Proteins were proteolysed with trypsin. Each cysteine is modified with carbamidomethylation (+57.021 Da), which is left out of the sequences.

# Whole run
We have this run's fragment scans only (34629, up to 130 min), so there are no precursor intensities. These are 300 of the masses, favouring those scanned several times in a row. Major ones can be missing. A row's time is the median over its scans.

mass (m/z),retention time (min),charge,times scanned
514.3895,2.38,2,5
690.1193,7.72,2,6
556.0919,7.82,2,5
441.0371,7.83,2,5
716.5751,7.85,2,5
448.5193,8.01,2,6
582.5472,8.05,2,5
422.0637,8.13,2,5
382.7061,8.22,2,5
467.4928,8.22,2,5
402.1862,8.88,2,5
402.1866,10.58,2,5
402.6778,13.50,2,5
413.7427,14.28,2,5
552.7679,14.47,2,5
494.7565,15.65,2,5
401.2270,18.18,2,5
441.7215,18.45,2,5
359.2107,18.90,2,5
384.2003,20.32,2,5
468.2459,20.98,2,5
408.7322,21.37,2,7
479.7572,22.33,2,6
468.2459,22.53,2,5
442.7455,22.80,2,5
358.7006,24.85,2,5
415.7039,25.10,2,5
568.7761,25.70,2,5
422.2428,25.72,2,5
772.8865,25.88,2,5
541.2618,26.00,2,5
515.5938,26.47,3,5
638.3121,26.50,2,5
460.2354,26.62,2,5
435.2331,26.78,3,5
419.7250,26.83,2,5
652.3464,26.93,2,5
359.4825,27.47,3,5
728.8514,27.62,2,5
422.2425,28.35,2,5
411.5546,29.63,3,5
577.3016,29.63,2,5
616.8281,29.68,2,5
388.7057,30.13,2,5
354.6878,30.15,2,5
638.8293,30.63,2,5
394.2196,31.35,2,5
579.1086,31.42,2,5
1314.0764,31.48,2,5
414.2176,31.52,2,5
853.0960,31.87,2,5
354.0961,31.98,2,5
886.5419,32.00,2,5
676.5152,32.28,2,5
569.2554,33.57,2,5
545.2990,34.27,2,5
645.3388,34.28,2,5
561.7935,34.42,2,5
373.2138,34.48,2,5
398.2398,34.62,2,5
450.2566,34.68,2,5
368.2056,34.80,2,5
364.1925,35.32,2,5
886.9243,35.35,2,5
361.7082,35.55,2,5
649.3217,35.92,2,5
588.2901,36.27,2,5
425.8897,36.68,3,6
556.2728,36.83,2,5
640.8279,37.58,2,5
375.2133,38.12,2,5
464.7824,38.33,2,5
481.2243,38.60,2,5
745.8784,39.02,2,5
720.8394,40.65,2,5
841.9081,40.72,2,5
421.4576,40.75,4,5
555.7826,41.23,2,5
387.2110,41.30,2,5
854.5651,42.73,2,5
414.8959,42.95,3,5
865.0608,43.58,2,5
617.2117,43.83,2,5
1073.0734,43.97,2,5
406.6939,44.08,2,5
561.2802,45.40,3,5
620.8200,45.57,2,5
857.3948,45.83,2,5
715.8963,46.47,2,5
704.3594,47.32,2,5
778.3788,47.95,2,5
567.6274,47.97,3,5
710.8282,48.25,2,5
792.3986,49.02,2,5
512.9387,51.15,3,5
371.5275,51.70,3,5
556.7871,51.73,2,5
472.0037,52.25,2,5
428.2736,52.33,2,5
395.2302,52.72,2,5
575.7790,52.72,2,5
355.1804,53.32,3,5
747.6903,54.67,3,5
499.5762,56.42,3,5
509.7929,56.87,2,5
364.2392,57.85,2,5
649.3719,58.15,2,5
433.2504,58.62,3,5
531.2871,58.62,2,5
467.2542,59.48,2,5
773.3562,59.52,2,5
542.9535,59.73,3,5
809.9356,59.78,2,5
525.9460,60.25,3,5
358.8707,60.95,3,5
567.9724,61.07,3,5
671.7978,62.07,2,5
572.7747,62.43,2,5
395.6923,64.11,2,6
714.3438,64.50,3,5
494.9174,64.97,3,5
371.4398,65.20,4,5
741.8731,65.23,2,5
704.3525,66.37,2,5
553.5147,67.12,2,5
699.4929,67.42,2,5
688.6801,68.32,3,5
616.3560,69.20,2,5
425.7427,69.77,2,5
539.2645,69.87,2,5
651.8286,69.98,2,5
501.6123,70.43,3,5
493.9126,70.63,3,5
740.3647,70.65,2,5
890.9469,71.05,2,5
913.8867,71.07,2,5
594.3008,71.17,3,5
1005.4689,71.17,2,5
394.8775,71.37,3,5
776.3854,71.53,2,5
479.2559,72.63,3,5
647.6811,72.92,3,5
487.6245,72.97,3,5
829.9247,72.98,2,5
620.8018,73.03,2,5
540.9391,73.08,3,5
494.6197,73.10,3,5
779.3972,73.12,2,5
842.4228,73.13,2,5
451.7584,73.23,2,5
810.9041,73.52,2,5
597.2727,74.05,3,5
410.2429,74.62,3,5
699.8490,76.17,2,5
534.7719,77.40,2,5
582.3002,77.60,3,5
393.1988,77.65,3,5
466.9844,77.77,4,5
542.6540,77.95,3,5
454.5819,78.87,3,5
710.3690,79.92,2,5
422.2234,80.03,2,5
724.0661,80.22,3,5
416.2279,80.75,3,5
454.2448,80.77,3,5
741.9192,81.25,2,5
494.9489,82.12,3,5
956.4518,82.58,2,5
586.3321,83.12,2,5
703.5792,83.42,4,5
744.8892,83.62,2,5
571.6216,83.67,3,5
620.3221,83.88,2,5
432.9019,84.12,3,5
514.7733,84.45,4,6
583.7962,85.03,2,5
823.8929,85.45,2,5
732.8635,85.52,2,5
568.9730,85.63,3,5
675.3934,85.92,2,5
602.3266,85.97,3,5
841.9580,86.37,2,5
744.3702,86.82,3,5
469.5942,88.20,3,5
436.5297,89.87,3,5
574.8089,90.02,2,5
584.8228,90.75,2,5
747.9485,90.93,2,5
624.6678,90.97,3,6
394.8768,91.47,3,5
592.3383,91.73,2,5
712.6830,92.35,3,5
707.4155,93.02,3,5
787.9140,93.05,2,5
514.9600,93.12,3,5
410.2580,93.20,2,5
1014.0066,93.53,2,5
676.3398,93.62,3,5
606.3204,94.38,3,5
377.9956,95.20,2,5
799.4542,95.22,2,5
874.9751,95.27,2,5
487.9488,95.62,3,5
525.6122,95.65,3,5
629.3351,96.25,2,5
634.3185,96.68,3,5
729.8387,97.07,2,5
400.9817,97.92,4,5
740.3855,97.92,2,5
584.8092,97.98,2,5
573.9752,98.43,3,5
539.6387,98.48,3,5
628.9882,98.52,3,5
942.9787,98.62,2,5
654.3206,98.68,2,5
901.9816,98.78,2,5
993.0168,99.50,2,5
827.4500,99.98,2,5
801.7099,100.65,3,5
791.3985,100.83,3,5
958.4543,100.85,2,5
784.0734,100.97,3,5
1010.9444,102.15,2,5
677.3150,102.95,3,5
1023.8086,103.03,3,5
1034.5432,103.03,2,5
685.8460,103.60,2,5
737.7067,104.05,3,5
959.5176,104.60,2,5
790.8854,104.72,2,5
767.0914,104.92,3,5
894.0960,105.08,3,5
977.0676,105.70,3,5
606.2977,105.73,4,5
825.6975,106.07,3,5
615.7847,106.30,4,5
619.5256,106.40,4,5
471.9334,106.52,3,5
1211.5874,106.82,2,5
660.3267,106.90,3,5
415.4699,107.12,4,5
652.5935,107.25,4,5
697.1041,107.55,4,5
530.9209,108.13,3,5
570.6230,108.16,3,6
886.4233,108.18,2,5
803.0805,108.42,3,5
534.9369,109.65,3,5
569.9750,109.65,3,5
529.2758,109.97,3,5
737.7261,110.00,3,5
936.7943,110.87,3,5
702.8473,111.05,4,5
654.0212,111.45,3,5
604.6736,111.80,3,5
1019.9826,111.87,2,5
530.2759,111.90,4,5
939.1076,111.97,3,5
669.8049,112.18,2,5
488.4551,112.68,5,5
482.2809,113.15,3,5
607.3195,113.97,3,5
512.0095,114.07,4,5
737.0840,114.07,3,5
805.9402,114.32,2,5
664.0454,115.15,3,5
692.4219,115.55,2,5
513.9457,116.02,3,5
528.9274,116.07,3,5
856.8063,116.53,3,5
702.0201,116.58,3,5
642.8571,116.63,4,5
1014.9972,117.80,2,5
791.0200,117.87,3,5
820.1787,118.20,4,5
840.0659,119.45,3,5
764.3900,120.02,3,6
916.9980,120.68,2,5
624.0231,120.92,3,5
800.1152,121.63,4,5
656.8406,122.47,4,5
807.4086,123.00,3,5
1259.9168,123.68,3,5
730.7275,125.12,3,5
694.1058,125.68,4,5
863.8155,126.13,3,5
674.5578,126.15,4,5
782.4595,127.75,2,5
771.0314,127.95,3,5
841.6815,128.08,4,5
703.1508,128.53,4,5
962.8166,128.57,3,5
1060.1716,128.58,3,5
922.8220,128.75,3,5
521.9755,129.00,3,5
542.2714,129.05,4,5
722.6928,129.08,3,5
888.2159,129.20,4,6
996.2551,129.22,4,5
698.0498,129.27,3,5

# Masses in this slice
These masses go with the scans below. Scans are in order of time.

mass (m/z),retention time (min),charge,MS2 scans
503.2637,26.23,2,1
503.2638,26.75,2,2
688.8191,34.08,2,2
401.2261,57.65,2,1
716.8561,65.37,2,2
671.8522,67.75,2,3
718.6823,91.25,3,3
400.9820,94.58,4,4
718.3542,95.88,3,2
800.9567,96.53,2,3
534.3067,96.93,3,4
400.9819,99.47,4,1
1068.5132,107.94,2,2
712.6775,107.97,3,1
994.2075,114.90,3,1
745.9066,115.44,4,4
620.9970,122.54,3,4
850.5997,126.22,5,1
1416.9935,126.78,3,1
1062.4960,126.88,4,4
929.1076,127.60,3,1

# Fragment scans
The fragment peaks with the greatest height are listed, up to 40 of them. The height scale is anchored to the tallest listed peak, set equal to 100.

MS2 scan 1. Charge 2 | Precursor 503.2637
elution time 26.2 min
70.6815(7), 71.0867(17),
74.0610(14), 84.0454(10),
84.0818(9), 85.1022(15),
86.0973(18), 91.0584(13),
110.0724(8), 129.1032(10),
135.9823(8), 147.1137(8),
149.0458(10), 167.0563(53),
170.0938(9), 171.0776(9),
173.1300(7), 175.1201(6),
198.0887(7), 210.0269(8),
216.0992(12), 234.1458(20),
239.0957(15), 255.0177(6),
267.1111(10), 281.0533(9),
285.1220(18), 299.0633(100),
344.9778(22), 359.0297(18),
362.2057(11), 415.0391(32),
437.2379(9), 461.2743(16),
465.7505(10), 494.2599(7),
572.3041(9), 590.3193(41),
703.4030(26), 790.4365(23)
Peptide: GGTSIEVQSK - confident, 99%
Annotation: 147.1137 -> y1, 234.1458 -> y2, 362.2057 -> y3, 461.2743 -> y4, 590.3193 -> y5, 703.4030 -> y6, 790.4365 -> y7, 216.0992 -> b3, 129.1032 -> y1-18, 572.3041 -> y5-18, 437.2379 -> y8-18^2, 465.7505 -> y9-18^2, 198.0887 -> b3-18, 285.1220 -> b4-18, 494.2599 -> parent-18^2, 74.0610 -> T immonium, 84.0454 -> E-18 immonium, 84.0818 -> K-17 immonium, 86.0973 -> L/I immonium

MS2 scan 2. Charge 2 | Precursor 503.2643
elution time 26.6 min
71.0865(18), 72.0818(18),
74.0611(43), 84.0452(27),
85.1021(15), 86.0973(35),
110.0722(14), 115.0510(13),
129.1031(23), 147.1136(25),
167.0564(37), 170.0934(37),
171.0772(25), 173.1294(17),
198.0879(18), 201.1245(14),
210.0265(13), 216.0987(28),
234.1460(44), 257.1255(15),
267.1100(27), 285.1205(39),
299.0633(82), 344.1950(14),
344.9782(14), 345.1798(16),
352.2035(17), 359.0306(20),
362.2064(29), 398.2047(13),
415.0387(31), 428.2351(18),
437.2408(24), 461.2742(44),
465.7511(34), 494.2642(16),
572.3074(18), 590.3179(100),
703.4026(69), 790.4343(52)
The same precursor as scan 1 and at about the same time. The peaks in common include that scan's b3, y1, y2, y3, y4, y5, y6 and y7.
Peptide: GGTSIEVQSK - confident, 99%
Annotation: 147.1136 -> y1, 234.1460 -> y2, 362.2064 -> y3, 461.2742 -> y4, 590.3179 -> y5, 703.4026 -> y6, 352.2035 -> y6^2, 790.4343 -> y7, 115.0510 -> b2, 216.0987 -> b3, 129.1031 -> y1-18, 344.1950 -> y3-18, 345.1798 -> y3-17, 572.3074 -> y5-18, 437.2408 -> y8-18^2, 465.7511 -> y9-18^2, 198.0879 -> b3-18, 285.1205 -> b4-18, 398.2047 -> b5-18, 494.2642 -> parent-18^2, 173.1294 -> int. SI-28, 201.1245 -> int. SI, 72.0818 -> V immonium, 74.0611 -> T immonium, 84.0452 -> E-18 immonium, 86.0973 -> L/I immonium

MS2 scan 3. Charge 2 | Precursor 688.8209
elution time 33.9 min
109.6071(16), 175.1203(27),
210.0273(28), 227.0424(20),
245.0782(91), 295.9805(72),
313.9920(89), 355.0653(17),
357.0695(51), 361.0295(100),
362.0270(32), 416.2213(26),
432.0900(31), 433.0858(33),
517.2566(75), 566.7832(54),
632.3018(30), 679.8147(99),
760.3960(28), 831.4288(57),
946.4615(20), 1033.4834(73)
Peptide: EDVSDAKDDQVR - confident, 99%
Annotation: 175.1203 -> y1, 632.3018 -> y5, 760.3960 -> y6, 831.4288 -> y7, 416.2213 -> y7^2, 946.4615 -> y8, 1033.4834 -> y9, 517.2566 -> y9^2, 566.7832 -> y10^2, 245.0782 -> b2, 679.8147 -> parent-18^2

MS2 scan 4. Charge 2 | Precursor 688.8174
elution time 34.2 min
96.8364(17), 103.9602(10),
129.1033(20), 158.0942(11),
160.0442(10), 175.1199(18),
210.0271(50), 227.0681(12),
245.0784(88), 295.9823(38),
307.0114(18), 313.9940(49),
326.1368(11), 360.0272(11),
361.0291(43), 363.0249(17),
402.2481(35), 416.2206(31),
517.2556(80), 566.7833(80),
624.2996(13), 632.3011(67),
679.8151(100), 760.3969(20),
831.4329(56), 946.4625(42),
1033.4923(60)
The same precursor as scan 3 and at about the same time. Recurring here: that scan's y5, y6, y7, y7^2, y8, y9, y9^2 and y10^2.
Peptide: EDVSDAKDDQVR - confident, 99%
Annotation: 175.1199 -> y1, 402.2481 -> y3, 632.3011 -> y5, 760.3969 -> y6, 831.4329 -> y7, 416.2206 -> y7^2, 946.4625 -> y8, 1033.4923 -> y9, 517.2556 -> y9^2, 566.7833 -> y10^2, 624.2996 -> y11^2, 245.0784 -> b2, 158.0942 -> y1-17, 227.0681 -> b2-18, 326.1368 -> b3-18, 679.8151 -> parent-18^2

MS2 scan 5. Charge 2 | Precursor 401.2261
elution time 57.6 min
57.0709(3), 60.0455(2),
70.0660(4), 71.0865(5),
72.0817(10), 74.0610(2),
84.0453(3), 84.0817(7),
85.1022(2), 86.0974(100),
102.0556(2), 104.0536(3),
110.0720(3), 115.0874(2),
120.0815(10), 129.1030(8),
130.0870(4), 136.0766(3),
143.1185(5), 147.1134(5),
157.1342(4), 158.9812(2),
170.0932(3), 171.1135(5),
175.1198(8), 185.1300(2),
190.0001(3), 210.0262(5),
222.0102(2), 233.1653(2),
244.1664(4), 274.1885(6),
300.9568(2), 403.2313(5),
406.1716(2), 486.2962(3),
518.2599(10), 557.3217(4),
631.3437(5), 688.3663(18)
Peptide: LGIDEVR - confident, 99%
Annotation: 175.1198 -> y1, 274.1885 -> y2, 403.2313 -> y3, 518.2599 -> y4, 631.3437 -> y5, 688.3663 -> y6, 171.1135 -> b2, 143.1185 -> a2, 72.0817 -> V immonium, 84.0453 -> E-18 immonium, 86.0974 -> L/I immonium, 102.0556 -> E immonium

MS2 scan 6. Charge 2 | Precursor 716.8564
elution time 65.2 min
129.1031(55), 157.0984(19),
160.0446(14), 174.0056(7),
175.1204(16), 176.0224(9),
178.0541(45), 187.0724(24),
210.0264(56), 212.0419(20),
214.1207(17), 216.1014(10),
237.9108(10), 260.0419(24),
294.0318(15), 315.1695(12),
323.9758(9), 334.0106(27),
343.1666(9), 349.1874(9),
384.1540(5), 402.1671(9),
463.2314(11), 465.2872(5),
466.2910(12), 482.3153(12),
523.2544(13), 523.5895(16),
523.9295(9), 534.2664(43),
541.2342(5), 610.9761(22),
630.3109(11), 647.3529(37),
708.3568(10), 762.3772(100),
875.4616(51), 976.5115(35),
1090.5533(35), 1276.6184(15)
Peptide: GVGENTIDIANSSR - confident, 99%
Annotation: 175.1204 -> y1, 349.1874 -> y3, 463.2314 -> y4, 534.2664 -> y5, 647.3529 -> y6, 762.3772 -> y7, 875.4616 -> y8, 976.5115 -> y9, 1090.5533 -> y10, 1276.6184 -> y12, 157.0984 -> b2, 214.1207 -> b3, 343.1666 -> b4, 630.3109 -> y6-17, 541.2342 -> b6-17, 129.1031 -> a2, 315.1695 -> a4, 708.3568 -> parent-17^2, 187.0724 -> int. GE, 216.1014 -> int. NT, 402.1671 -> int. GENT

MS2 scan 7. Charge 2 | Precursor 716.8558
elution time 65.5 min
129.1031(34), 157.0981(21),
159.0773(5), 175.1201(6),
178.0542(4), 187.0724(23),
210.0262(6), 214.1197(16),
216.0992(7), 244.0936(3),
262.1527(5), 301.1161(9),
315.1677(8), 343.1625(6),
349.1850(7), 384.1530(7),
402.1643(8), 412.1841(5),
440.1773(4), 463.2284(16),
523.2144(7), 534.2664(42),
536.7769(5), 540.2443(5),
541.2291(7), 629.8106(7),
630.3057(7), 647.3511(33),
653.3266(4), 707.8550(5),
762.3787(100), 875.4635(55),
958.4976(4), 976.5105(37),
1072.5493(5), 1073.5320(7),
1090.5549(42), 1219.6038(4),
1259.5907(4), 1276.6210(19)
The same precursor as scan 6 and at about the same time. Recurring here: scan 6's y4, y5, y6, y7, y8, y9, y10 and y12.
Peptide: GVGENTIDIANSSR - confident, 99%
Annotation: 175.1201 -> y1, 262.1527 -> y2, 349.1850 -> y3, 463.2284 -> y4, 534.2664 -> y5, 647.3511 -> y6, 762.3787 -> y7, 875.4635 -> y8, 976.5105 -> y9, 1090.5549 -> y10, 1219.6038 -> y11, 1276.6210 -> y12, 157.0981 -> b2, 214.1197 -> b3, 343.1625 -> b4, 958.4976 -> y9-18, 1072.5493 -> y10-18, 1073.5320 -> y10-17, 536.7769 -> y10-18^2, 1259.5907 -> y12-17, 629.8106 -> y12-18^2, 630.3057 -> y12-17^2, 440.1773 -> b5-17, 540.2443 -> b6-18, 541.2291 -> b6-17, 653.3266 -> b7-18, 129.1031 -> a2, 315.1677 -> a4, 707.8550 -> parent-18^2, 159.0773 -> int. GE-28, 187.0724 -> int. GE, 216.0992 -> int. NT, 244.0936 -> int. EN, 301.1161 -> int. GEN, 402.1643 -> int. GENT

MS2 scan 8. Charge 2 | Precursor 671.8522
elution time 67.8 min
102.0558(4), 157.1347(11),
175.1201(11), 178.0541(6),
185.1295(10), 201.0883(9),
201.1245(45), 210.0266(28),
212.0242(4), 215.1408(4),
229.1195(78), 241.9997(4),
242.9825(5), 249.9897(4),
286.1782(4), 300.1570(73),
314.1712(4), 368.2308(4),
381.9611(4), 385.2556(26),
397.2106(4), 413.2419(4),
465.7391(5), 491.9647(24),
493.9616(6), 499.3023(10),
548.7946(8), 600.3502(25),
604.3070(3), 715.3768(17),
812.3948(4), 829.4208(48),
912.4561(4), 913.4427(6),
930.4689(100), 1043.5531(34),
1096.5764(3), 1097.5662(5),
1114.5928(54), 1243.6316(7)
Peptide: VEALTNDTNPLR - confident, 99%
Annotation: 175.1201 -> y1, 385.2556 -> y3, 499.3023 -> y4, 600.3502 -> y5, 715.3768 -> y6, 829.4208 -> y7, 930.4689 -> y8, 465.7391 -> y8^2, 1043.5531 -> y9, 1114.5928 -> y10, 1243.6316 -> y11, 229.1195 -> b2, 300.1570 -> b3, 413.2419 -> b4, 368.2308 -> y3-17, 812.3948 -> y7-17, 912.4561 -> y8-18, 913.4427 -> y8-17, 1096.5764 -> y10-18, 1097.5662 -> y10-17, 548.7946 -> y10-18^2, 201.1245 -> a2, 157.1347 -> int. AL-28, 185.1295 -> int. AL, 201.0883 -> int. EA, 215.1408 -> int. LT, 286.1782 -> int. ALT, 314.1712 -> int. EAL, 102.0558 -> E immonium

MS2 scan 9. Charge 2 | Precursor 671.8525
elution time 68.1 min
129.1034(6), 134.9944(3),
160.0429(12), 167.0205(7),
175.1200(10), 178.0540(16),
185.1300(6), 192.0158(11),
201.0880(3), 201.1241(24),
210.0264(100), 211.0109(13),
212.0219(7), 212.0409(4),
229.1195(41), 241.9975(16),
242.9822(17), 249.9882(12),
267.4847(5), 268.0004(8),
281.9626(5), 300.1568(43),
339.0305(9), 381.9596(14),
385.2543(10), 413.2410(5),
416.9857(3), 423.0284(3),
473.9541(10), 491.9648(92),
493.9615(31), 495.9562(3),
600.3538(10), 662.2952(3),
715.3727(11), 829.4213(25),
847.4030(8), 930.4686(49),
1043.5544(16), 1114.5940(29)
Same precursor as scan 8 and at about the same time. Recurring here: that scan's y1, y3, y5, y6, y7, y8, y9 and y10.
Peptide: VEALTNDTNPLR - confident, 99%
Annotation: 175.1200 -> y1, 385.2543 -> y3, 600.3538 -> y5, 715.3727 -> y6, 829.4213 -> y7, 930.4686 -> y8, 1043.5544 -> y9, 1114.5940 -> y10, 229.1195 -> b2, 300.1568 -> b3, 413.2410 -> b4, 201.1241 -> a2

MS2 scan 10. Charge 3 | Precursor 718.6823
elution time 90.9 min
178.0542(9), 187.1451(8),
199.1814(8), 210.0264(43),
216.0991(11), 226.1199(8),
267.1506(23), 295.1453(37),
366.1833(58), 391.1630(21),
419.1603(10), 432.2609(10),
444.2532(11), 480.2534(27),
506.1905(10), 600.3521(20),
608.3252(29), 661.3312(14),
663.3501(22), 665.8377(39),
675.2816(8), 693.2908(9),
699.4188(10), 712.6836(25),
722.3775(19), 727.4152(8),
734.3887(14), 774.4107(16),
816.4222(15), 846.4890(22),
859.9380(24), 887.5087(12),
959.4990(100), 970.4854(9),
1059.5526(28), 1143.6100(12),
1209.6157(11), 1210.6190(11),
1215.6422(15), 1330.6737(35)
Peptide: QSGYSSTIN(deam)GVGDLLNDREK - confident, 99%
Annotation: 432.2609 -> y3, 661.3312 -> y5, 774.4107 -> y6, 887.5087 -> y7, 444.2532 -> y7^2, 1059.5526 -> y9, 1215.6422 -> y11, 608.3252 -> y11^2, 1330.6737 -> y12, 665.8377 -> y12^2, 722.3775 -> y13^2, 816.4222 -> y15^2, 859.9380 -> y16^2, 216.0991 -> b2, 419.1603 -> b4-17, 506.1905 -> b5-17, 693.2908 -> b7-18, 712.6836 -> parent-18^3

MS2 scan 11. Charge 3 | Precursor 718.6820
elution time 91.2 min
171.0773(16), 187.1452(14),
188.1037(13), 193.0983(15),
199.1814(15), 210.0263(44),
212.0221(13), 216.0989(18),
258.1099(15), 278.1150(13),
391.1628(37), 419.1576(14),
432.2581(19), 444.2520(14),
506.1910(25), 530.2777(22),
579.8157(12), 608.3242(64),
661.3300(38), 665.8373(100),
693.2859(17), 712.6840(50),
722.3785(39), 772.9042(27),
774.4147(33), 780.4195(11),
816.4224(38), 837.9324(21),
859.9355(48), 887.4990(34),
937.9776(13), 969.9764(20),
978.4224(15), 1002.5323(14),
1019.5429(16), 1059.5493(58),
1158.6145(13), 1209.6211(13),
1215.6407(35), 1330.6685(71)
Same precursor as scan 10 and at about the same time. Recurring here: scan 10's y9, y11, y11^2, y12, y12^2, y13^2, y15^2 and y16^2.
Peptide: QSGYSSTIN(deam)GVGDLLNDREK - confident, 99%
Annotation: 432.2581 -> y3, 661.3300 -> y5, 774.4147 -> y6, 887.4990 -> y7, 444.2520 -> y7^2, 1002.5323 -> y8, 1059.5493 -> y9, 530.2777 -> y9^2, 1158.6145 -> y10, 579.8157 -> y10^2, 1215.6407 -> y11, 608.3242 -> y11^2, 1330.6685 -> y12, 665.8373 -> y12^2, 722.3785 -> y13^2, 772.9042 -> y14^2, 816.4224 -> y15^2, 859.9355 -> y16^2, 969.9764 -> y18^2, 216.0989 -> b2, 419.1576 -> b4-17, 506.1910 -> b5-17, 693.2859 -> b7-18, 978.4224 -> b10-18, 188.1037 -> a2, 712.6840 -> parent-18^3

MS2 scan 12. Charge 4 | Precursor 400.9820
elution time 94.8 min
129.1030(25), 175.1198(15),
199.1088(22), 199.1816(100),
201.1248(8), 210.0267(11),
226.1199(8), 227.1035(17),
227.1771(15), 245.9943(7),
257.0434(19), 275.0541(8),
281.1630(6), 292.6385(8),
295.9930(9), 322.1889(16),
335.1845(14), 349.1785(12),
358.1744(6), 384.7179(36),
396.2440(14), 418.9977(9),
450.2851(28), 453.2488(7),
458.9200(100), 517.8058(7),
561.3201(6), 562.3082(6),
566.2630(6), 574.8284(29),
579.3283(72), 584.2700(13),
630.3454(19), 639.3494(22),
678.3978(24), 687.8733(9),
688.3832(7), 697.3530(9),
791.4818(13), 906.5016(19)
Peptide: LIPENKDLVEKFR - confident, 99%
Annotation: 175.1198 -> y1, 322.1889 -> y2, 450.2851 -> y3, 579.3283 -> y4, 678.3978 -> y5, 791.4818 -> y6, 396.2440 -> y6^2, 906.5016 -> y7, 517.8058 -> y8^2, 574.8284 -> y9^2, 639.3494 -> y10^2, 687.8733 -> y11^2, 458.9200 -> y11^3, 227.1771 -> b2, 561.3201 -> y4-18, 281.1630 -> y4-18^2, 630.3454 -> y10-18^2, 199.1816 -> a2, 199.1088 -> int. PE-28, 227.1035 -> int. PE, 358.1744 -> int. NKD, 584.2700 -> int. PENKD, 697.3530 -> int. PENKDL

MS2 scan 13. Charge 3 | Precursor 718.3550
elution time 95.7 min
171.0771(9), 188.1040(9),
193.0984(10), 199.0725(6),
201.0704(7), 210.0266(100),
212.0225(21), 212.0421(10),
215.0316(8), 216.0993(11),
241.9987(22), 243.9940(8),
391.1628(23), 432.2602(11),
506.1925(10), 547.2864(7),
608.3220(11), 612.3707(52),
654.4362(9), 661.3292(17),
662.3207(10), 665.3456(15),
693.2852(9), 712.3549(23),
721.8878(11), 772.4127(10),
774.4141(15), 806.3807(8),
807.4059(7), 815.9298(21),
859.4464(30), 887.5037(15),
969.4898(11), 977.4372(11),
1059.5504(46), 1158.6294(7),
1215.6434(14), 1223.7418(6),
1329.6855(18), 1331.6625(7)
Compared with scan 11, the neutral mass is about 0.98 Da lighter. The peaks in common include that scan's y3, y5, y6, y7, y9, y10, y11 and y11^2. Moved by the same mass, divided by the ion's charge: that scan's y12 to 1329.6855, y12^2 to 665.3456, y13^2 to 721.8878, y14^2 to 772.4127, y15^2 to 815.9298.
Peptide: QSGYSSTINGVGDLLNDREK - confident, 99%
Annotation: 432.2602 -> y3, 547.2864 -> y4, 661.3292 -> y5, 774.4141 -> y6, 887.5037 -> y7, 1059.5504 -> y9, 1158.6294 -> y10, 1215.6434 -> y11, 608.3220 -> y11^2, 1329.6855 -> y12, 665.3456 -> y12^2, 721.8878 -> y13^2, 772.4127 -> y14^2, 815.9298 -> y15^2, 859.4464 -> y16^2, 969.4898 -> y18^2, 216.0993 -> b2, 199.0725 -> b2-17, 506.1925 -> b5-17, 693.2852 -> b7-18, 806.3807 -> b8-18, 977.4372 -> b10-18, 188.1040 -> a2, 712.3549 -> parent-18^3

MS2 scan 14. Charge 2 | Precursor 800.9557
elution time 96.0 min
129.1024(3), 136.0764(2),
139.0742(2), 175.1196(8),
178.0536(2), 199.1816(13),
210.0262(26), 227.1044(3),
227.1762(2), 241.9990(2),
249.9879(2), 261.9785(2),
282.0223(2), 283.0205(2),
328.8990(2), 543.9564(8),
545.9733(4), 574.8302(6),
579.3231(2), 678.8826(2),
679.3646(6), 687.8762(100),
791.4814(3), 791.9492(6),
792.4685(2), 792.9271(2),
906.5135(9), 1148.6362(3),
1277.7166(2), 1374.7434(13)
The same neutral mass as scan 12, at another charge. The peaks in common include that scan's b2, y1, y4, y6, y7, y9^2 and y11^2.
Peptide: LIPENKDLVEKFR - confident, 99%
Annotation: 175.1196 -> y1, 579.3231 -> y4, 791.4814 -> y6, 906.5135 -> y7, 574.8302 -> y9^2, 1374.7434 -> y11, 687.8762 -> y11^2, 227.1762 -> b2, 679.3646 -> y11-17^2, 199.1816 -> a2, 791.9492 -> parent-18^2, 227.1044 -> int. PE

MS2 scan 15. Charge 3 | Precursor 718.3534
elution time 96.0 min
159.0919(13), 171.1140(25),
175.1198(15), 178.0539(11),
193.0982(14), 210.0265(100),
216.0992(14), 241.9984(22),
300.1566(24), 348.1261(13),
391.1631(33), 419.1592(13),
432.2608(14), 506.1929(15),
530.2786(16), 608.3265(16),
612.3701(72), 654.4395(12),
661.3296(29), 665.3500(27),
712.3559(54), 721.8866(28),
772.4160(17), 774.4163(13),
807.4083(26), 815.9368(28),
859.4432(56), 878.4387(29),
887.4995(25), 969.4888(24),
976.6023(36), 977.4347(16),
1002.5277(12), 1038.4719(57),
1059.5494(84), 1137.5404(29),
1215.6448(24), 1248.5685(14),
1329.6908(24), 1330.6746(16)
Same precursor as scan 13 and at about the same time. Shared peaks include that scan's y11^2, y12, y12^2, y13^2, y14^2, y15^2, y16^2 and y18^2.
Peptide: QSGYSSTINGVGDLLNDREK - confident, 99%
Annotation: 432.2608 -> y3, 661.3296 -> y5, 774.4163 -> y6, 887.4995 -> y7, 1002.5277 -> y8, 1059.5494 -> y9, 530.2786 -> y9^2, 1215.6448 -> y11, 608.3265 -> y11^2, 1329.6908 -> y12, 665.3500 -> y12^2, 721.8866 -> y13^2, 772.4160 -> y14^2, 815.9368 -> y15^2, 859.4432 -> y16^2, 969.4888 -> y18^2, 216.0992 -> b2, 807.4083 -> y15-17^2, 419.1592 -> b4-17, 506.1929 -> b5-17, 977.4347 -> b10-18, 1248.5685 -> b13-18, 712.3559 -> parent-18^3
Likely co-fragmented peptide: GLEVCANEIFER (2+), giving 171.1140 -> b2, 175.1198 -> y1, 300.1566 -> b3, 878.4387 -> y7, 1038.4719 -> y8, 1137.5404 -> y9

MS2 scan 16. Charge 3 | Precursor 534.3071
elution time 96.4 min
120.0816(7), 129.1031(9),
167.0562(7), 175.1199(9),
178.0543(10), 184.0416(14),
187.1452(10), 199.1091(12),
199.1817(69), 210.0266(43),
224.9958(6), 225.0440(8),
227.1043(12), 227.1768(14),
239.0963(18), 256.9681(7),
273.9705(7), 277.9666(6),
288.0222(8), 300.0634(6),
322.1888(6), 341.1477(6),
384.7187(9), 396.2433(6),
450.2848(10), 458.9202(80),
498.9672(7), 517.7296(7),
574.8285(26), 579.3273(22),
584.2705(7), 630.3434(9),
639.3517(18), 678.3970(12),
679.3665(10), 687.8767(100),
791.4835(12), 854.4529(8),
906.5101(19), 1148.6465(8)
Same neutral mass as scan 12, at another charge, but 2 min later. Recurring here: scan 12's y5, y6, y6^2, y7, y9^2, y10^2, y11^2 and y11^3.
Peptide: LIPENKDLVEKFR - confident, 99%
Annotation: 175.1199 -> y1, 322.1888 -> y2, 450.2848 -> y3, 579.3273 -> y4, 678.3970 -> y5, 791.4835 -> y6, 396.2433 -> y6^2, 906.5101 -> y7, 1148.6465 -> y9, 574.8285 -> y9^2, 639.3517 -> y10^2, 687.8767 -> y11^2, 458.9202 -> y11^3, 227.1768 -> b2, 630.3434 -> y10-18^2, 679.3665 -> y11-17^2, 199.1817 -> a2, 199.1091 -> int. PE-28, 227.1043 -> int. PE, 341.1477 -> int. PEN, 584.2705 -> int. PENKD, 120.0816 -> F immonium

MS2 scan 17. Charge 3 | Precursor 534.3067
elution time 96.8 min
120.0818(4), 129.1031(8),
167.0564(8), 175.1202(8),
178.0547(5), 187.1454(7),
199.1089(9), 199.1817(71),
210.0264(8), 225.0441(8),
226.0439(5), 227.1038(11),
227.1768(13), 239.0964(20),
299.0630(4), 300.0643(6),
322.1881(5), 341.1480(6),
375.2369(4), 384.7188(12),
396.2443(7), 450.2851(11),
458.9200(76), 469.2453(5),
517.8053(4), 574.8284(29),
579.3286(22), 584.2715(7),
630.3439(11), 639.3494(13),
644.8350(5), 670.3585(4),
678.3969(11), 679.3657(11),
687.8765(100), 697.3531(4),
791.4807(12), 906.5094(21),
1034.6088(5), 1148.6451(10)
Same neutral mass as scan 12, at another charge, but 2 min later. Shared peaks include scan 12's y6, y6^2, y7, y8^2, y9^2, y10^2, y11^2 and y11^3.
Peptide: LIPENKDLVEKFR - confident, 99%
Annotation: 175.1202 -> y1, 322.1881 -> y2, 450.2851 -> y3, 579.3286 -> y4, 678.3969 -> y5, 791.4807 -> y6, 396.2443 -> y6^2, 906.5094 -> y7, 1034.6088 -> y8, 517.8053 -> y8^2, 1148.6451 -> y9, 574.8284 -> y9^2, 639.3494 -> y10^2, 687.8765 -> y11^2, 458.9200 -> y11^3, 227.1768 -> b2, 630.3439 -> y10-18^2, 679.3657 -> y11-17^2, 199.1817 -> a2, 199.1089 -> int. PE-28, 227.1038 -> int. PE, 341.1480 -> int. PEN, 469.2453 -> int. PENK, 584.2715 -> int. PENKD, 697.3531 -> int. PENKDL, 120.0818 -> F immonium

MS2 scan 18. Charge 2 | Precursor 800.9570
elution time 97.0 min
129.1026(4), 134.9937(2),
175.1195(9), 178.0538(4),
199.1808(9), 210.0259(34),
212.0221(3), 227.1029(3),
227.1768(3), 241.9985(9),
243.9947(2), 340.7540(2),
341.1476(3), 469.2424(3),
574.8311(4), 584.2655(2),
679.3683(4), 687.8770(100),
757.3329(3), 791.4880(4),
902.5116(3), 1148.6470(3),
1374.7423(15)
The same neutral mass as scan 16, in a different charge state. The peaks in common include that scan's b2, y1, y6, y9, y9^2 and y11^2.
Peptide: LIPENKDLVEKFR - fairly confident, 90%
Annotation: 175.1195 -> y1, 791.4880 -> y6, 1148.6470 -> y9, 574.8311 -> y9^2, 1374.7423 -> y11, 687.8770 -> y11^2, 227.1768 -> b2, 679.3683 -> y11-17^2, 199.1808 -> a2, 227.1029 -> int. PE, 341.1476 -> int. PEN, 469.2424 -> int. PENK

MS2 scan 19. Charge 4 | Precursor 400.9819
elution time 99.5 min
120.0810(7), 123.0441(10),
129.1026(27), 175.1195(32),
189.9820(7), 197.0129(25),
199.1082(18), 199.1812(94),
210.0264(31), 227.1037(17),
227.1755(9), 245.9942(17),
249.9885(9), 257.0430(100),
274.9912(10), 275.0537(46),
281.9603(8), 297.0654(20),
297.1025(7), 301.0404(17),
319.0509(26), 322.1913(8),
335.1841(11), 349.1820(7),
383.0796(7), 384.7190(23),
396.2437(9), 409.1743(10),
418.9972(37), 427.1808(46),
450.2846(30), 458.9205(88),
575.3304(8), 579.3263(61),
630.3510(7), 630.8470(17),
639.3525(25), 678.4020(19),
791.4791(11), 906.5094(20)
Same neutral mass as scan 17, in a different charge state, but 3 min later. Shared peaks include that scan's y3, y4, y5, y6, y6^2, y7, y10^2 and y11^3.
Peptide: LIPENKDLVEKFR - confident, 99%
Annotation: 175.1195 -> y1, 322.1913 -> y2, 450.2846 -> y3, 579.3263 -> y4, 678.4020 -> y5, 791.4791 -> y6, 396.2437 -> y6^2, 906.5094 -> y7, 639.3525 -> y10^2, 458.9205 -> y11^3, 227.1755 -> b2, 630.3510 -> y10-18^2, 630.8470 -> y10-17^2, 199.1812 -> a2, 199.1082 -> int. PE-28, 227.1037 -> int. PE, 120.0810 -> F immonium

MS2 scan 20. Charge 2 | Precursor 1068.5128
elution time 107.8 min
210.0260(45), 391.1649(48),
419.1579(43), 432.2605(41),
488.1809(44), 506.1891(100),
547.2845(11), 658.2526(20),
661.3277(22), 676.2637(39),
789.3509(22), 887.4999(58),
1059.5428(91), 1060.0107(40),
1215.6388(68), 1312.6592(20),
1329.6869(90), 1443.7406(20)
Against scan 15, the neutral mass is about 17.03 Da lighter. The peaks in common include that scan's y3, y5, y7, y9, y11 and y12.
Peptide: (pyro)-QSGYSSTINGVGDLLNDREK - fairly confident, 90%
Annotation: 432.2605 -> y3, 547.2845 -> y4, 661.3277 -> y5, 887.4999 -> y7, 1059.5428 -> y9, 1215.6388 -> y11, 1329.6869 -> y12, 419.1579 -> b4, 506.1891 -> b5, 1312.6592 -> y12-17, 488.1809 -> b5-18, 676.2637 -> b7-18, 789.3509 -> b8-18, 391.1649 -> a4, 1060.0107 -> parent-17^2

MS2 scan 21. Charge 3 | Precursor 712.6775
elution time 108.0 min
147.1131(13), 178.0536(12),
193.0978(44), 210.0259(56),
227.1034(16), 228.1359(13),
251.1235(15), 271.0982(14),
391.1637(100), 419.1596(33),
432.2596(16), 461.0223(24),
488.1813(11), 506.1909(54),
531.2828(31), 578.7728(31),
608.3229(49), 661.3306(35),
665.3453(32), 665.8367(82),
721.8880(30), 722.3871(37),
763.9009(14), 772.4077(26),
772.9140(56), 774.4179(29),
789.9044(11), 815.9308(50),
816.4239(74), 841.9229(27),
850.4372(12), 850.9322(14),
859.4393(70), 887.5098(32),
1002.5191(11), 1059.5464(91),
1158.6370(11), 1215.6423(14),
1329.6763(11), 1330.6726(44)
Same neutral mass as scan 20, at another charge and at about the same time. Shared peaks include scan 20's b4, b5, y3, y5, y7, y9, y11 and y12.
Peptide: (pyro)-QSGYSSTINGVGDLLNDREK - confident, 99%
Annotation: 147.1131 -> y1, 432.2596 -> y3, 661.3306 -> y5, 774.4179 -> y6, 887.5098 -> y7, 1002.5191 -> y8, 1059.5464 -> y9, 1158.6370 -> y10, 1215.6423 -> y11, 608.3229 -> y11^2, 1329.6763 -> y12, 665.3453 -> y12^2, 721.8880 -> y13^2, 772.4077 -> y14^2, 815.9308 -> y15^2, 859.4393 -> y16^2, 419.1596 -> b4, 506.1909 -> b5, 763.9009 -> y14-17^2, 850.4372 -> y16-18^2, 850.9322 -> y16-17^2, 488.1813 -> b5-18, 391.1637 -> a4, 228.1359 -> int. IN, 722.3871 -> y13^2 M+1

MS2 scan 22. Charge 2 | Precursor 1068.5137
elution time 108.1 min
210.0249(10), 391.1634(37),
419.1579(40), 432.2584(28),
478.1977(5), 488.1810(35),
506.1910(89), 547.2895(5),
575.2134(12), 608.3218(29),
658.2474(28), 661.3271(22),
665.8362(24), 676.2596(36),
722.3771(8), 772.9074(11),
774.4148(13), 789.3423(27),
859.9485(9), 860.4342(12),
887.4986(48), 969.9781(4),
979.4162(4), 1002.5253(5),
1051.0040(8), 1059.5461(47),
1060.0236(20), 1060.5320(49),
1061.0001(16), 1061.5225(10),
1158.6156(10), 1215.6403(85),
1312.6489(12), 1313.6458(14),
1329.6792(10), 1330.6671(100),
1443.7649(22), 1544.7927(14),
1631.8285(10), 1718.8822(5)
The same precursor as scan 20 and at about the same time. The peaks in common include that scan's b5, y3, y4, y5, y7, y9, y11 and y12.
Peptide: (pyro)-QSGYSSTINGVGDLLNDREK - confident, 99%
Annotation: 432.2584 -> y3, 547.2895 -> y4, 661.3271 -> y5, 774.4148 -> y6, 887.4986 -> y7, 1002.5253 -> y8, 1059.5461 -> y9, 1158.6156 -> y10, 1215.6403 -> y11, 608.3218 -> y11^2, 1329.6792 -> y12, 419.1579 -> b4, 506.1910 -> b5, 1312.6489 -> y12-17, 488.1810 -> b5-18, 575.2134 -> b6-18, 676.2596 -> b7-18, 789.3423 -> b8-18, 391.1634 -> a4, 478.1977 -> a5, 1313.6458 -> y12-17 M+1

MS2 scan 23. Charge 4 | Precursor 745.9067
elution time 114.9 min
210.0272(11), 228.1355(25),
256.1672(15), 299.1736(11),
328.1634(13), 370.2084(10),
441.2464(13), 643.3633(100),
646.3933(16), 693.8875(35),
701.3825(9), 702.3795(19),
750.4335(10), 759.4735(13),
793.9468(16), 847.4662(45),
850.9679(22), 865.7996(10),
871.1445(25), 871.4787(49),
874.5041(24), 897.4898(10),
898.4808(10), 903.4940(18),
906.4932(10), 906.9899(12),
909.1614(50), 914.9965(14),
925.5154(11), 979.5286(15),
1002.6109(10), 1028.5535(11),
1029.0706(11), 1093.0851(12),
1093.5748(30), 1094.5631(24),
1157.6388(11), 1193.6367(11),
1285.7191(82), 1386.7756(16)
Peptide: AAINAGGLKEVQQNSLTPGEKDLSALVTR - confident, 99%
Annotation: 646.3933 -> y6, 759.4735 -> y7, 874.5041 -> y8, 1285.7191 -> y12, 643.3633 -> y12^2, 1386.7756 -> y13, 693.8875 -> y13^2, 750.4335 -> y14^2, 793.9468 -> y15^2, 850.9679 -> y16^2, 914.9965 -> y17^2, 1028.5535 -> y19^2, 1093.0851 -> y20^2, 847.4662 -> y24^3, 871.1445 -> y25^3, 909.1614 -> y26^3, 256.1672 -> b3, 370.2084 -> b4, 441.2464 -> b5, 925.5154 -> b10, 228.1355 -> int. IN, 299.1736 -> int. AIN, 871.4787 -> y25^3 M+1

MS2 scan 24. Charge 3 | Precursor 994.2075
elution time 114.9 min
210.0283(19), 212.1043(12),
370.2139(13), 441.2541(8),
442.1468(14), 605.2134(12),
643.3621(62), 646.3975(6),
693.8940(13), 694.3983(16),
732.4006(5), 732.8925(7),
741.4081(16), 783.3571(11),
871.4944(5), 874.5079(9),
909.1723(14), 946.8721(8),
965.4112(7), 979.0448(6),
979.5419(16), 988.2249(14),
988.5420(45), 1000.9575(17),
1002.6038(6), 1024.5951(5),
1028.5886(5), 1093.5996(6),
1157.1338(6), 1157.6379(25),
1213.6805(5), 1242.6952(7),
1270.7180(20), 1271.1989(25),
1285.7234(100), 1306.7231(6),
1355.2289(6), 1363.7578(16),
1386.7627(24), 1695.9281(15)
Same neutral mass as scan 23, at another charge and at about the same time. Shared peaks include that scan's b4, b5, y6, y8, y12, y12^2, y13 and y13^2.
Peptide: AAINAGGLKEVQQNSLTPGEKDLSALVTR - fairly confident, 90%
Annotation: 646.3975 -> y6, 874.5079 -> y8, 1002.6038 -> y9, 1285.7234 -> y12, 643.3621 -> y12^2, 1386.7627 -> y13, 693.8940 -> y13^2, 979.0448 -> y18^2, 1157.1338 -> y21^2, 1213.6805 -> y22^2, 1270.7180 -> y24^2, 370.2139 -> b4, 441.2541 -> b5, 1024.5951 -> b11, 741.4081 -> b15^2, 1695.9281 -> b17, 732.4006 -> b15-18^2, 732.8925 -> b15-17^2, 988.2249 -> parent-18^3, 988.5420 -> parent-17^3, 694.3983 -> y13^2 M+1

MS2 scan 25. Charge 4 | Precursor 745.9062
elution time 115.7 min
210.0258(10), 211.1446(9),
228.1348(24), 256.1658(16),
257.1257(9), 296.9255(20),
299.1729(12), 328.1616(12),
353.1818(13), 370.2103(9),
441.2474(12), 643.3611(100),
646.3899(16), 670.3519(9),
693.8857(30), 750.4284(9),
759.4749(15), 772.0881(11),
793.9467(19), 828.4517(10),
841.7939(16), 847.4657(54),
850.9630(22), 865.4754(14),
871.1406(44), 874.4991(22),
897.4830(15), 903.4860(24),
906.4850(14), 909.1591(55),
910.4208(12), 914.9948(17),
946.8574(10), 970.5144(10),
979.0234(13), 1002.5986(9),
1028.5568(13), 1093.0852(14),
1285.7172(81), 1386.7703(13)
The same precursor as scan 23. The peaks in common include scan 23's y15^2, y16^2, y17^2, y19^2, y20^2, y24^3, y25^3 and y26^3.
Peptide: AAINAGGLKEVQQNSLTPGEKDLSALVTR - confident, 99%
Annotation: 646.3899 -> y6, 759.4749 -> y7, 874.4991 -> y8, 1002.5986 -> y9, 1285.7172 -> y12, 643.3611 -> y12^2, 1386.7703 -> y13, 693.8857 -> y13^2, 750.4284 -> y14^2, 793.9467 -> y15^2, 850.9630 -> y16^2, 914.9948 -> y17^2, 979.0234 -> y18^2, 1028.5568 -> y19^2, 1093.0852 -> y20^2, 828.4517 -> y23^3, 847.4657 -> y24^3, 871.1406 -> y25^3, 909.1591 -> y26^3, 946.8574 -> y27^3, 256.1658 -> b3, 370.2103 -> b4, 441.2474 -> b5, 906.4850 -> y17-17^2, 353.1818 -> b4-17, 228.1348 -> int. IN, 257.1257 -> int. QQ, 299.1729 -> int. AIN

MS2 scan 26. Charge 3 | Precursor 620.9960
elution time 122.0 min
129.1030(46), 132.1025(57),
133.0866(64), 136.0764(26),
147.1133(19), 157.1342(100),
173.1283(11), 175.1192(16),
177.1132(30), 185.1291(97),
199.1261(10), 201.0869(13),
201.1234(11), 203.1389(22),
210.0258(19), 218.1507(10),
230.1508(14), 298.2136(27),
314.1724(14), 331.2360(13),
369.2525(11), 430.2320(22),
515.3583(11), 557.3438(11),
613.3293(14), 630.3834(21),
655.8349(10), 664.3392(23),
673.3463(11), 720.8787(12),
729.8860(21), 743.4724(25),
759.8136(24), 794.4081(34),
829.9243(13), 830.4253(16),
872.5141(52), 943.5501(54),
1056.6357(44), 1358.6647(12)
Peptide: TKAESYLNHLSTLEAAI - fairly confident, 90%
Annotation: 132.1025 -> y1, 203.1389 -> y2, 230.1508 -> b2, 430.2320 -> b4, 673.3463 -> b12^2, 729.8860 -> b13^2, 794.4081 -> b14^2, 829.9243 -> b15^2, 664.3392 -> b12-18^2, 720.8787 -> b13-18^2, 314.1724 -> int. LEA, 136.0764 -> Y immonium, 830.4253 -> b15^2 M+1
Likely co-fragmented peptide: AILAEIDALLAK (2+), giving 147.1133 -> y1, 185.1291 -> b2, 218.1507 -> y2, 298.2136 -> b3, 331.2360 -> y3, 369.2525 -> b4, 515.3583 -> y5, 630.3834 -> y6, 743.4724 -> y7, 872.5141 -> y8, 943.5501 -> y9, 1056.6357 -> y10

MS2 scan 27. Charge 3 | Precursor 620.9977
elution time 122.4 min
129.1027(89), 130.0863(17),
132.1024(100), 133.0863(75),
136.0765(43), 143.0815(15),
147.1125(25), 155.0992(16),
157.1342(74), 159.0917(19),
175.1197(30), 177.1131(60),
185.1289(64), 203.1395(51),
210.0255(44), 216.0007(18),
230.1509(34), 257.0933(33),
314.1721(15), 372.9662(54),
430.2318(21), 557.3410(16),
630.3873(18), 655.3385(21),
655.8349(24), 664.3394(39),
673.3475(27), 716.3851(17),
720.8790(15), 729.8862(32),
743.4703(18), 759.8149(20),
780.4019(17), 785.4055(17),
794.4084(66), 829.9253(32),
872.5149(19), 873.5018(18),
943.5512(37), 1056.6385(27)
Same precursor as scan 26 and at about the same time. The peaks in common include scan 26's b2, b4, b12^2, b13^2, b14^2, b15^2, y1 and y2.
Peptide: TKAESYLNHLSTLEAAI - fairly confident, 90%
Annotation: 132.1024 -> y1, 203.1395 -> y2, 716.3851 -> y13^2, 230.1509 -> b2, 430.2318 -> b4, 673.3475 -> b12^2, 729.8862 -> b13^2, 794.4084 -> b14^2, 829.9253 -> b15^2, 185.1289 -> y2-18, 664.3394 -> b12-18^2, 720.8790 -> b13-18^2, 785.4055 -> b14-18^2, 314.1721 -> int. LEA, 136.0765 -> Y immonium

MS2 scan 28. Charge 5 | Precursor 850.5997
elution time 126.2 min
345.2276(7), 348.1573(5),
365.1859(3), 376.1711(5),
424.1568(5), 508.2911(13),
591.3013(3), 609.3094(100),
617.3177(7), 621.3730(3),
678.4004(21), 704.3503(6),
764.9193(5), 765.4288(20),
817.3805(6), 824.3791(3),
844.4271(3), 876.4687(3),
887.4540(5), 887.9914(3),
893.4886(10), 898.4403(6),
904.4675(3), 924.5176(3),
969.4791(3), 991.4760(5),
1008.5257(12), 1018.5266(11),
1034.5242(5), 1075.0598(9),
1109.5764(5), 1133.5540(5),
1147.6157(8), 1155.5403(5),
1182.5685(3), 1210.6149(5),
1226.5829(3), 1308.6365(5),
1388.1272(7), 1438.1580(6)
Peptide: MEYSPVVFEKLEEVDAAYDAGRCDVYTTDQSGLYGIR with an M+2 precursor - fairly confident, 90%
Annotation: 345.2276 -> y3, 508.2911 -> y4, 621.3730 -> y5, 678.4004 -> y6, 765.4288 -> y7, 893.4886 -> y8, 1008.5257 -> y9, 1109.5764 -> y10, 1210.6149 -> y11, 1155.5403 -> y20^2, 1226.5829 -> y22^2, 424.1568 -> b3, 898.4403 -> b15^2, 969.4791 -> b17^2, 1388.1272 -> b24^2, 876.4687 -> y8-17, 991.4760 -> y9-17, 348.1573 -> int. YSP

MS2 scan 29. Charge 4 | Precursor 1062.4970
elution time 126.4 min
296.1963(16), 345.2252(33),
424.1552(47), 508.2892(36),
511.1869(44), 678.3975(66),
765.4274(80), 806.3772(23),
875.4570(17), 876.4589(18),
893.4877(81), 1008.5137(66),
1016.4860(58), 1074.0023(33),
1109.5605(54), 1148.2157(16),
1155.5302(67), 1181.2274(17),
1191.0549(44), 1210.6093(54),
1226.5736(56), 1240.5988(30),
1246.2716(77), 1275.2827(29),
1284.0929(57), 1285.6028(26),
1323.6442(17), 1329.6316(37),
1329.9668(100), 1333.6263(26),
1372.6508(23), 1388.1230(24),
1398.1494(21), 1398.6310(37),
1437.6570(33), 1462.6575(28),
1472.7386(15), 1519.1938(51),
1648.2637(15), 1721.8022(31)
Peptide: MEYSPVVFEKLEEVDAAYDAGRCDVYTTDQSGLYGIR - confident, 99%
Annotation: 345.2252 -> y3, 508.2892 -> y4, 678.3975 -> y6, 765.4274 -> y7, 893.4877 -> y8, 1008.5137 -> y9, 1109.5605 -> y10, 1210.6093 -> y11, 1472.7386 -> y13, 1016.4860 -> y18^2, 1074.0023 -> y19^2, 1155.5302 -> y20^2, 1191.0549 -> y21^2, 1226.5736 -> y22^2, 1284.0929 -> y23^2, 1333.6263 -> y24^2, 1398.1494 -> y25^2, 1462.6575 -> y26^2, 1246.2716 -> y33^3, 1275.2827 -> y34^3, 1329.6316 -> y35^3, 1372.6508 -> y36^3, 424.1552 -> b3, 511.1869 -> b4, 806.3772 -> b7, 1388.1230 -> b24^2, 1437.6570 -> b25^2, 1519.1938 -> b26^2, 876.4589 -> y8-17, 296.1963 -> int. PVV, 1329.9668 -> y35^3 M+1

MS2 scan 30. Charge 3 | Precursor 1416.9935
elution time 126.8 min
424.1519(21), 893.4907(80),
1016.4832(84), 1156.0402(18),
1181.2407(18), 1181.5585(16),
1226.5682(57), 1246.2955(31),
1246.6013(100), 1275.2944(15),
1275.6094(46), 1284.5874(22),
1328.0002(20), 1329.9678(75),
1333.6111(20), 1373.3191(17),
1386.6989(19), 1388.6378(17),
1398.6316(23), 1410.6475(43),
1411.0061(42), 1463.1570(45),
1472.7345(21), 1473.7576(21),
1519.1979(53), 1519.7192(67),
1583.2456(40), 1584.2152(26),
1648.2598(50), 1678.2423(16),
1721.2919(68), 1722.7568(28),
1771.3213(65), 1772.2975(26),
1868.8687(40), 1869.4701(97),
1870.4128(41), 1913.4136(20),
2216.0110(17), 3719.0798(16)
Peptide: MEYSPVVFEKLEEVDAAYDAGRCDVYTTDQSGLYGIR with an M+2 precursor - fairly confident, 90%
Annotation: 893.4907 -> y8, 1472.7345 -> y13, 1016.4832 -> y18^2, 1226.5682 -> y22^2, 1333.6111 -> y24^2, 1583.2456 -> y28^2, 1721.2919 -> y30^2, 1868.8687 -> y33^2, 424.1519 -> b3, 2216.0110 -> b19, 1519.1979 -> b26^2, 1410.6475 -> parent-17^3

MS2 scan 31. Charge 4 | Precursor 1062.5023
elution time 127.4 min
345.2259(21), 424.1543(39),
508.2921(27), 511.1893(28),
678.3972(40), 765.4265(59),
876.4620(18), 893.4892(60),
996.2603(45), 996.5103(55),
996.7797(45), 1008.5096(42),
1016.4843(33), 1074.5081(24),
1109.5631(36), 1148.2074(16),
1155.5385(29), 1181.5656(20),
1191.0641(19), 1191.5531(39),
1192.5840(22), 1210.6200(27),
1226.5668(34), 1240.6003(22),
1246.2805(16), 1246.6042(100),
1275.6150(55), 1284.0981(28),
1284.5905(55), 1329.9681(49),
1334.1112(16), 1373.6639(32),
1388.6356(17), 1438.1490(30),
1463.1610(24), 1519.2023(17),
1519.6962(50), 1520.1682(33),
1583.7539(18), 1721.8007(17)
The same precursor as scan 29. Recurring here: scan 29's y10, y11, y18^2, y20^2, y21^2, y22^2, y23^2 and y33^3.
Peptide: MEYSPVVFEKLEEVDAAYDAGRCDVYTTDQSGLYGIR - fairly confident, 90%
Annotation: 345.2259 -> y3, 508.2921 -> y4, 678.3972 -> y6, 765.4265 -> y7, 893.4892 -> y8, 1008.5096 -> y9, 1109.5631 -> y10, 1210.6200 -> y11, 1373.6639 -> y12, 1016.4843 -> y18^2, 1155.5385 -> y20^2, 1191.0641 -> y21^2, 1226.5668 -> y22^2, 1284.0981 -> y23^2, 1246.2805 -> y33^3, 424.1543 -> b3, 511.1893 -> b4, 1519.2023 -> b26^2, 876.4620 -> y8-17, 1192.5840 -> b10-18, 1284.5905 -> y23^2 M+1, 1519.6962 -> b26^2 M+1

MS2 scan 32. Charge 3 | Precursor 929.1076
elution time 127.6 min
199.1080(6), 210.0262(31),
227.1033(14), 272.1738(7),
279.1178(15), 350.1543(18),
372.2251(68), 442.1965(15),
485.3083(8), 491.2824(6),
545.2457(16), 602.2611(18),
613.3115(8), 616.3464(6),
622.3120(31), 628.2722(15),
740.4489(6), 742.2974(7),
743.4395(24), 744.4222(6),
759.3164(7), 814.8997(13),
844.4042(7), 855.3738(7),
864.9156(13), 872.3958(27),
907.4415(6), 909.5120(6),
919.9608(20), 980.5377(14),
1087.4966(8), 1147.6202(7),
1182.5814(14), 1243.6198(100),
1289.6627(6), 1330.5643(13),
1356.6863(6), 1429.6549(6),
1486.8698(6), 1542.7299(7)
Peptide: FMAFMTGPGFQDVIPETNWMLPAGK - fairly confident, 90%
Annotation: 372.2251 -> y4, 485.3083 -> y5, 616.3464 -> y6, 1243.6198 -> y11, 622.3120 -> y11^2, 1356.6863 -> y12, 279.1178 -> b2, 350.1543 -> b3, 628.2722 -> b5, 1330.5643 -> b12, 1429.6549 -> b13, 1542.7299 -> b14, 613.3115 -> y11-18^2, 199.1080 -> int. PE-28, 227.1033 -> int. PE, 442.1965 -> int. PETN, 759.3164 -> int. PETNWM

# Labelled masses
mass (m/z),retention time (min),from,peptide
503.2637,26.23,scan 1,GGTSIEVQSK
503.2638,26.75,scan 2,GGTSIEVQSK
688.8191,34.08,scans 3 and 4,EDVSDAKDDQVR
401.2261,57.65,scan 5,LGIDEVR
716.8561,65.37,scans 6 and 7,GVGENTIDIANSSR
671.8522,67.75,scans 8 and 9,VEALTNDTNPLR
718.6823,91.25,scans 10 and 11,QSGYSSTIN(deam)GVGDLLNDREK
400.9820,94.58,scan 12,LIPENKDLVEKFR
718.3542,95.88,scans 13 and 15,QSGYSSTINGVGDLLNDREK
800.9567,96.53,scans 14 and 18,LIPENKDLVEKFR
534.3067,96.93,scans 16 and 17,LIPENKDLVEKFR
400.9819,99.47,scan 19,LIPENKDLVEKFR
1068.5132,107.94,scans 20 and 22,(pyro)-QSGYSSTINGVGDLLNDREK
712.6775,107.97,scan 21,(pyro)-QSGYSSTINGVGDLLNDREK
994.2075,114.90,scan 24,AAINAGGLKEVQQNSLTPGEKDLSALVTR
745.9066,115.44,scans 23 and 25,AAINAGGLKEVQQNSLTPGEKDLSALVTR
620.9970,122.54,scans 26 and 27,TKAESYLNHLSTLEAAI
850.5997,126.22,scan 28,MEYSPVVFEKLEEVDAAYDAGRCDVYTTDQSGLYGIR with an M+2 precursor
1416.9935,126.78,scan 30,MEYSPVVFEKLEEVDAAYDAGRCDVYTTDQSGLYGIR with an M+2 precursor
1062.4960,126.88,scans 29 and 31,MEYSPVVFEKLEEVDAAYDAGRCDVYTTDQSGLYGIR
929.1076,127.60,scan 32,FMAFMTGPGFQDVIPETNWMLPAGK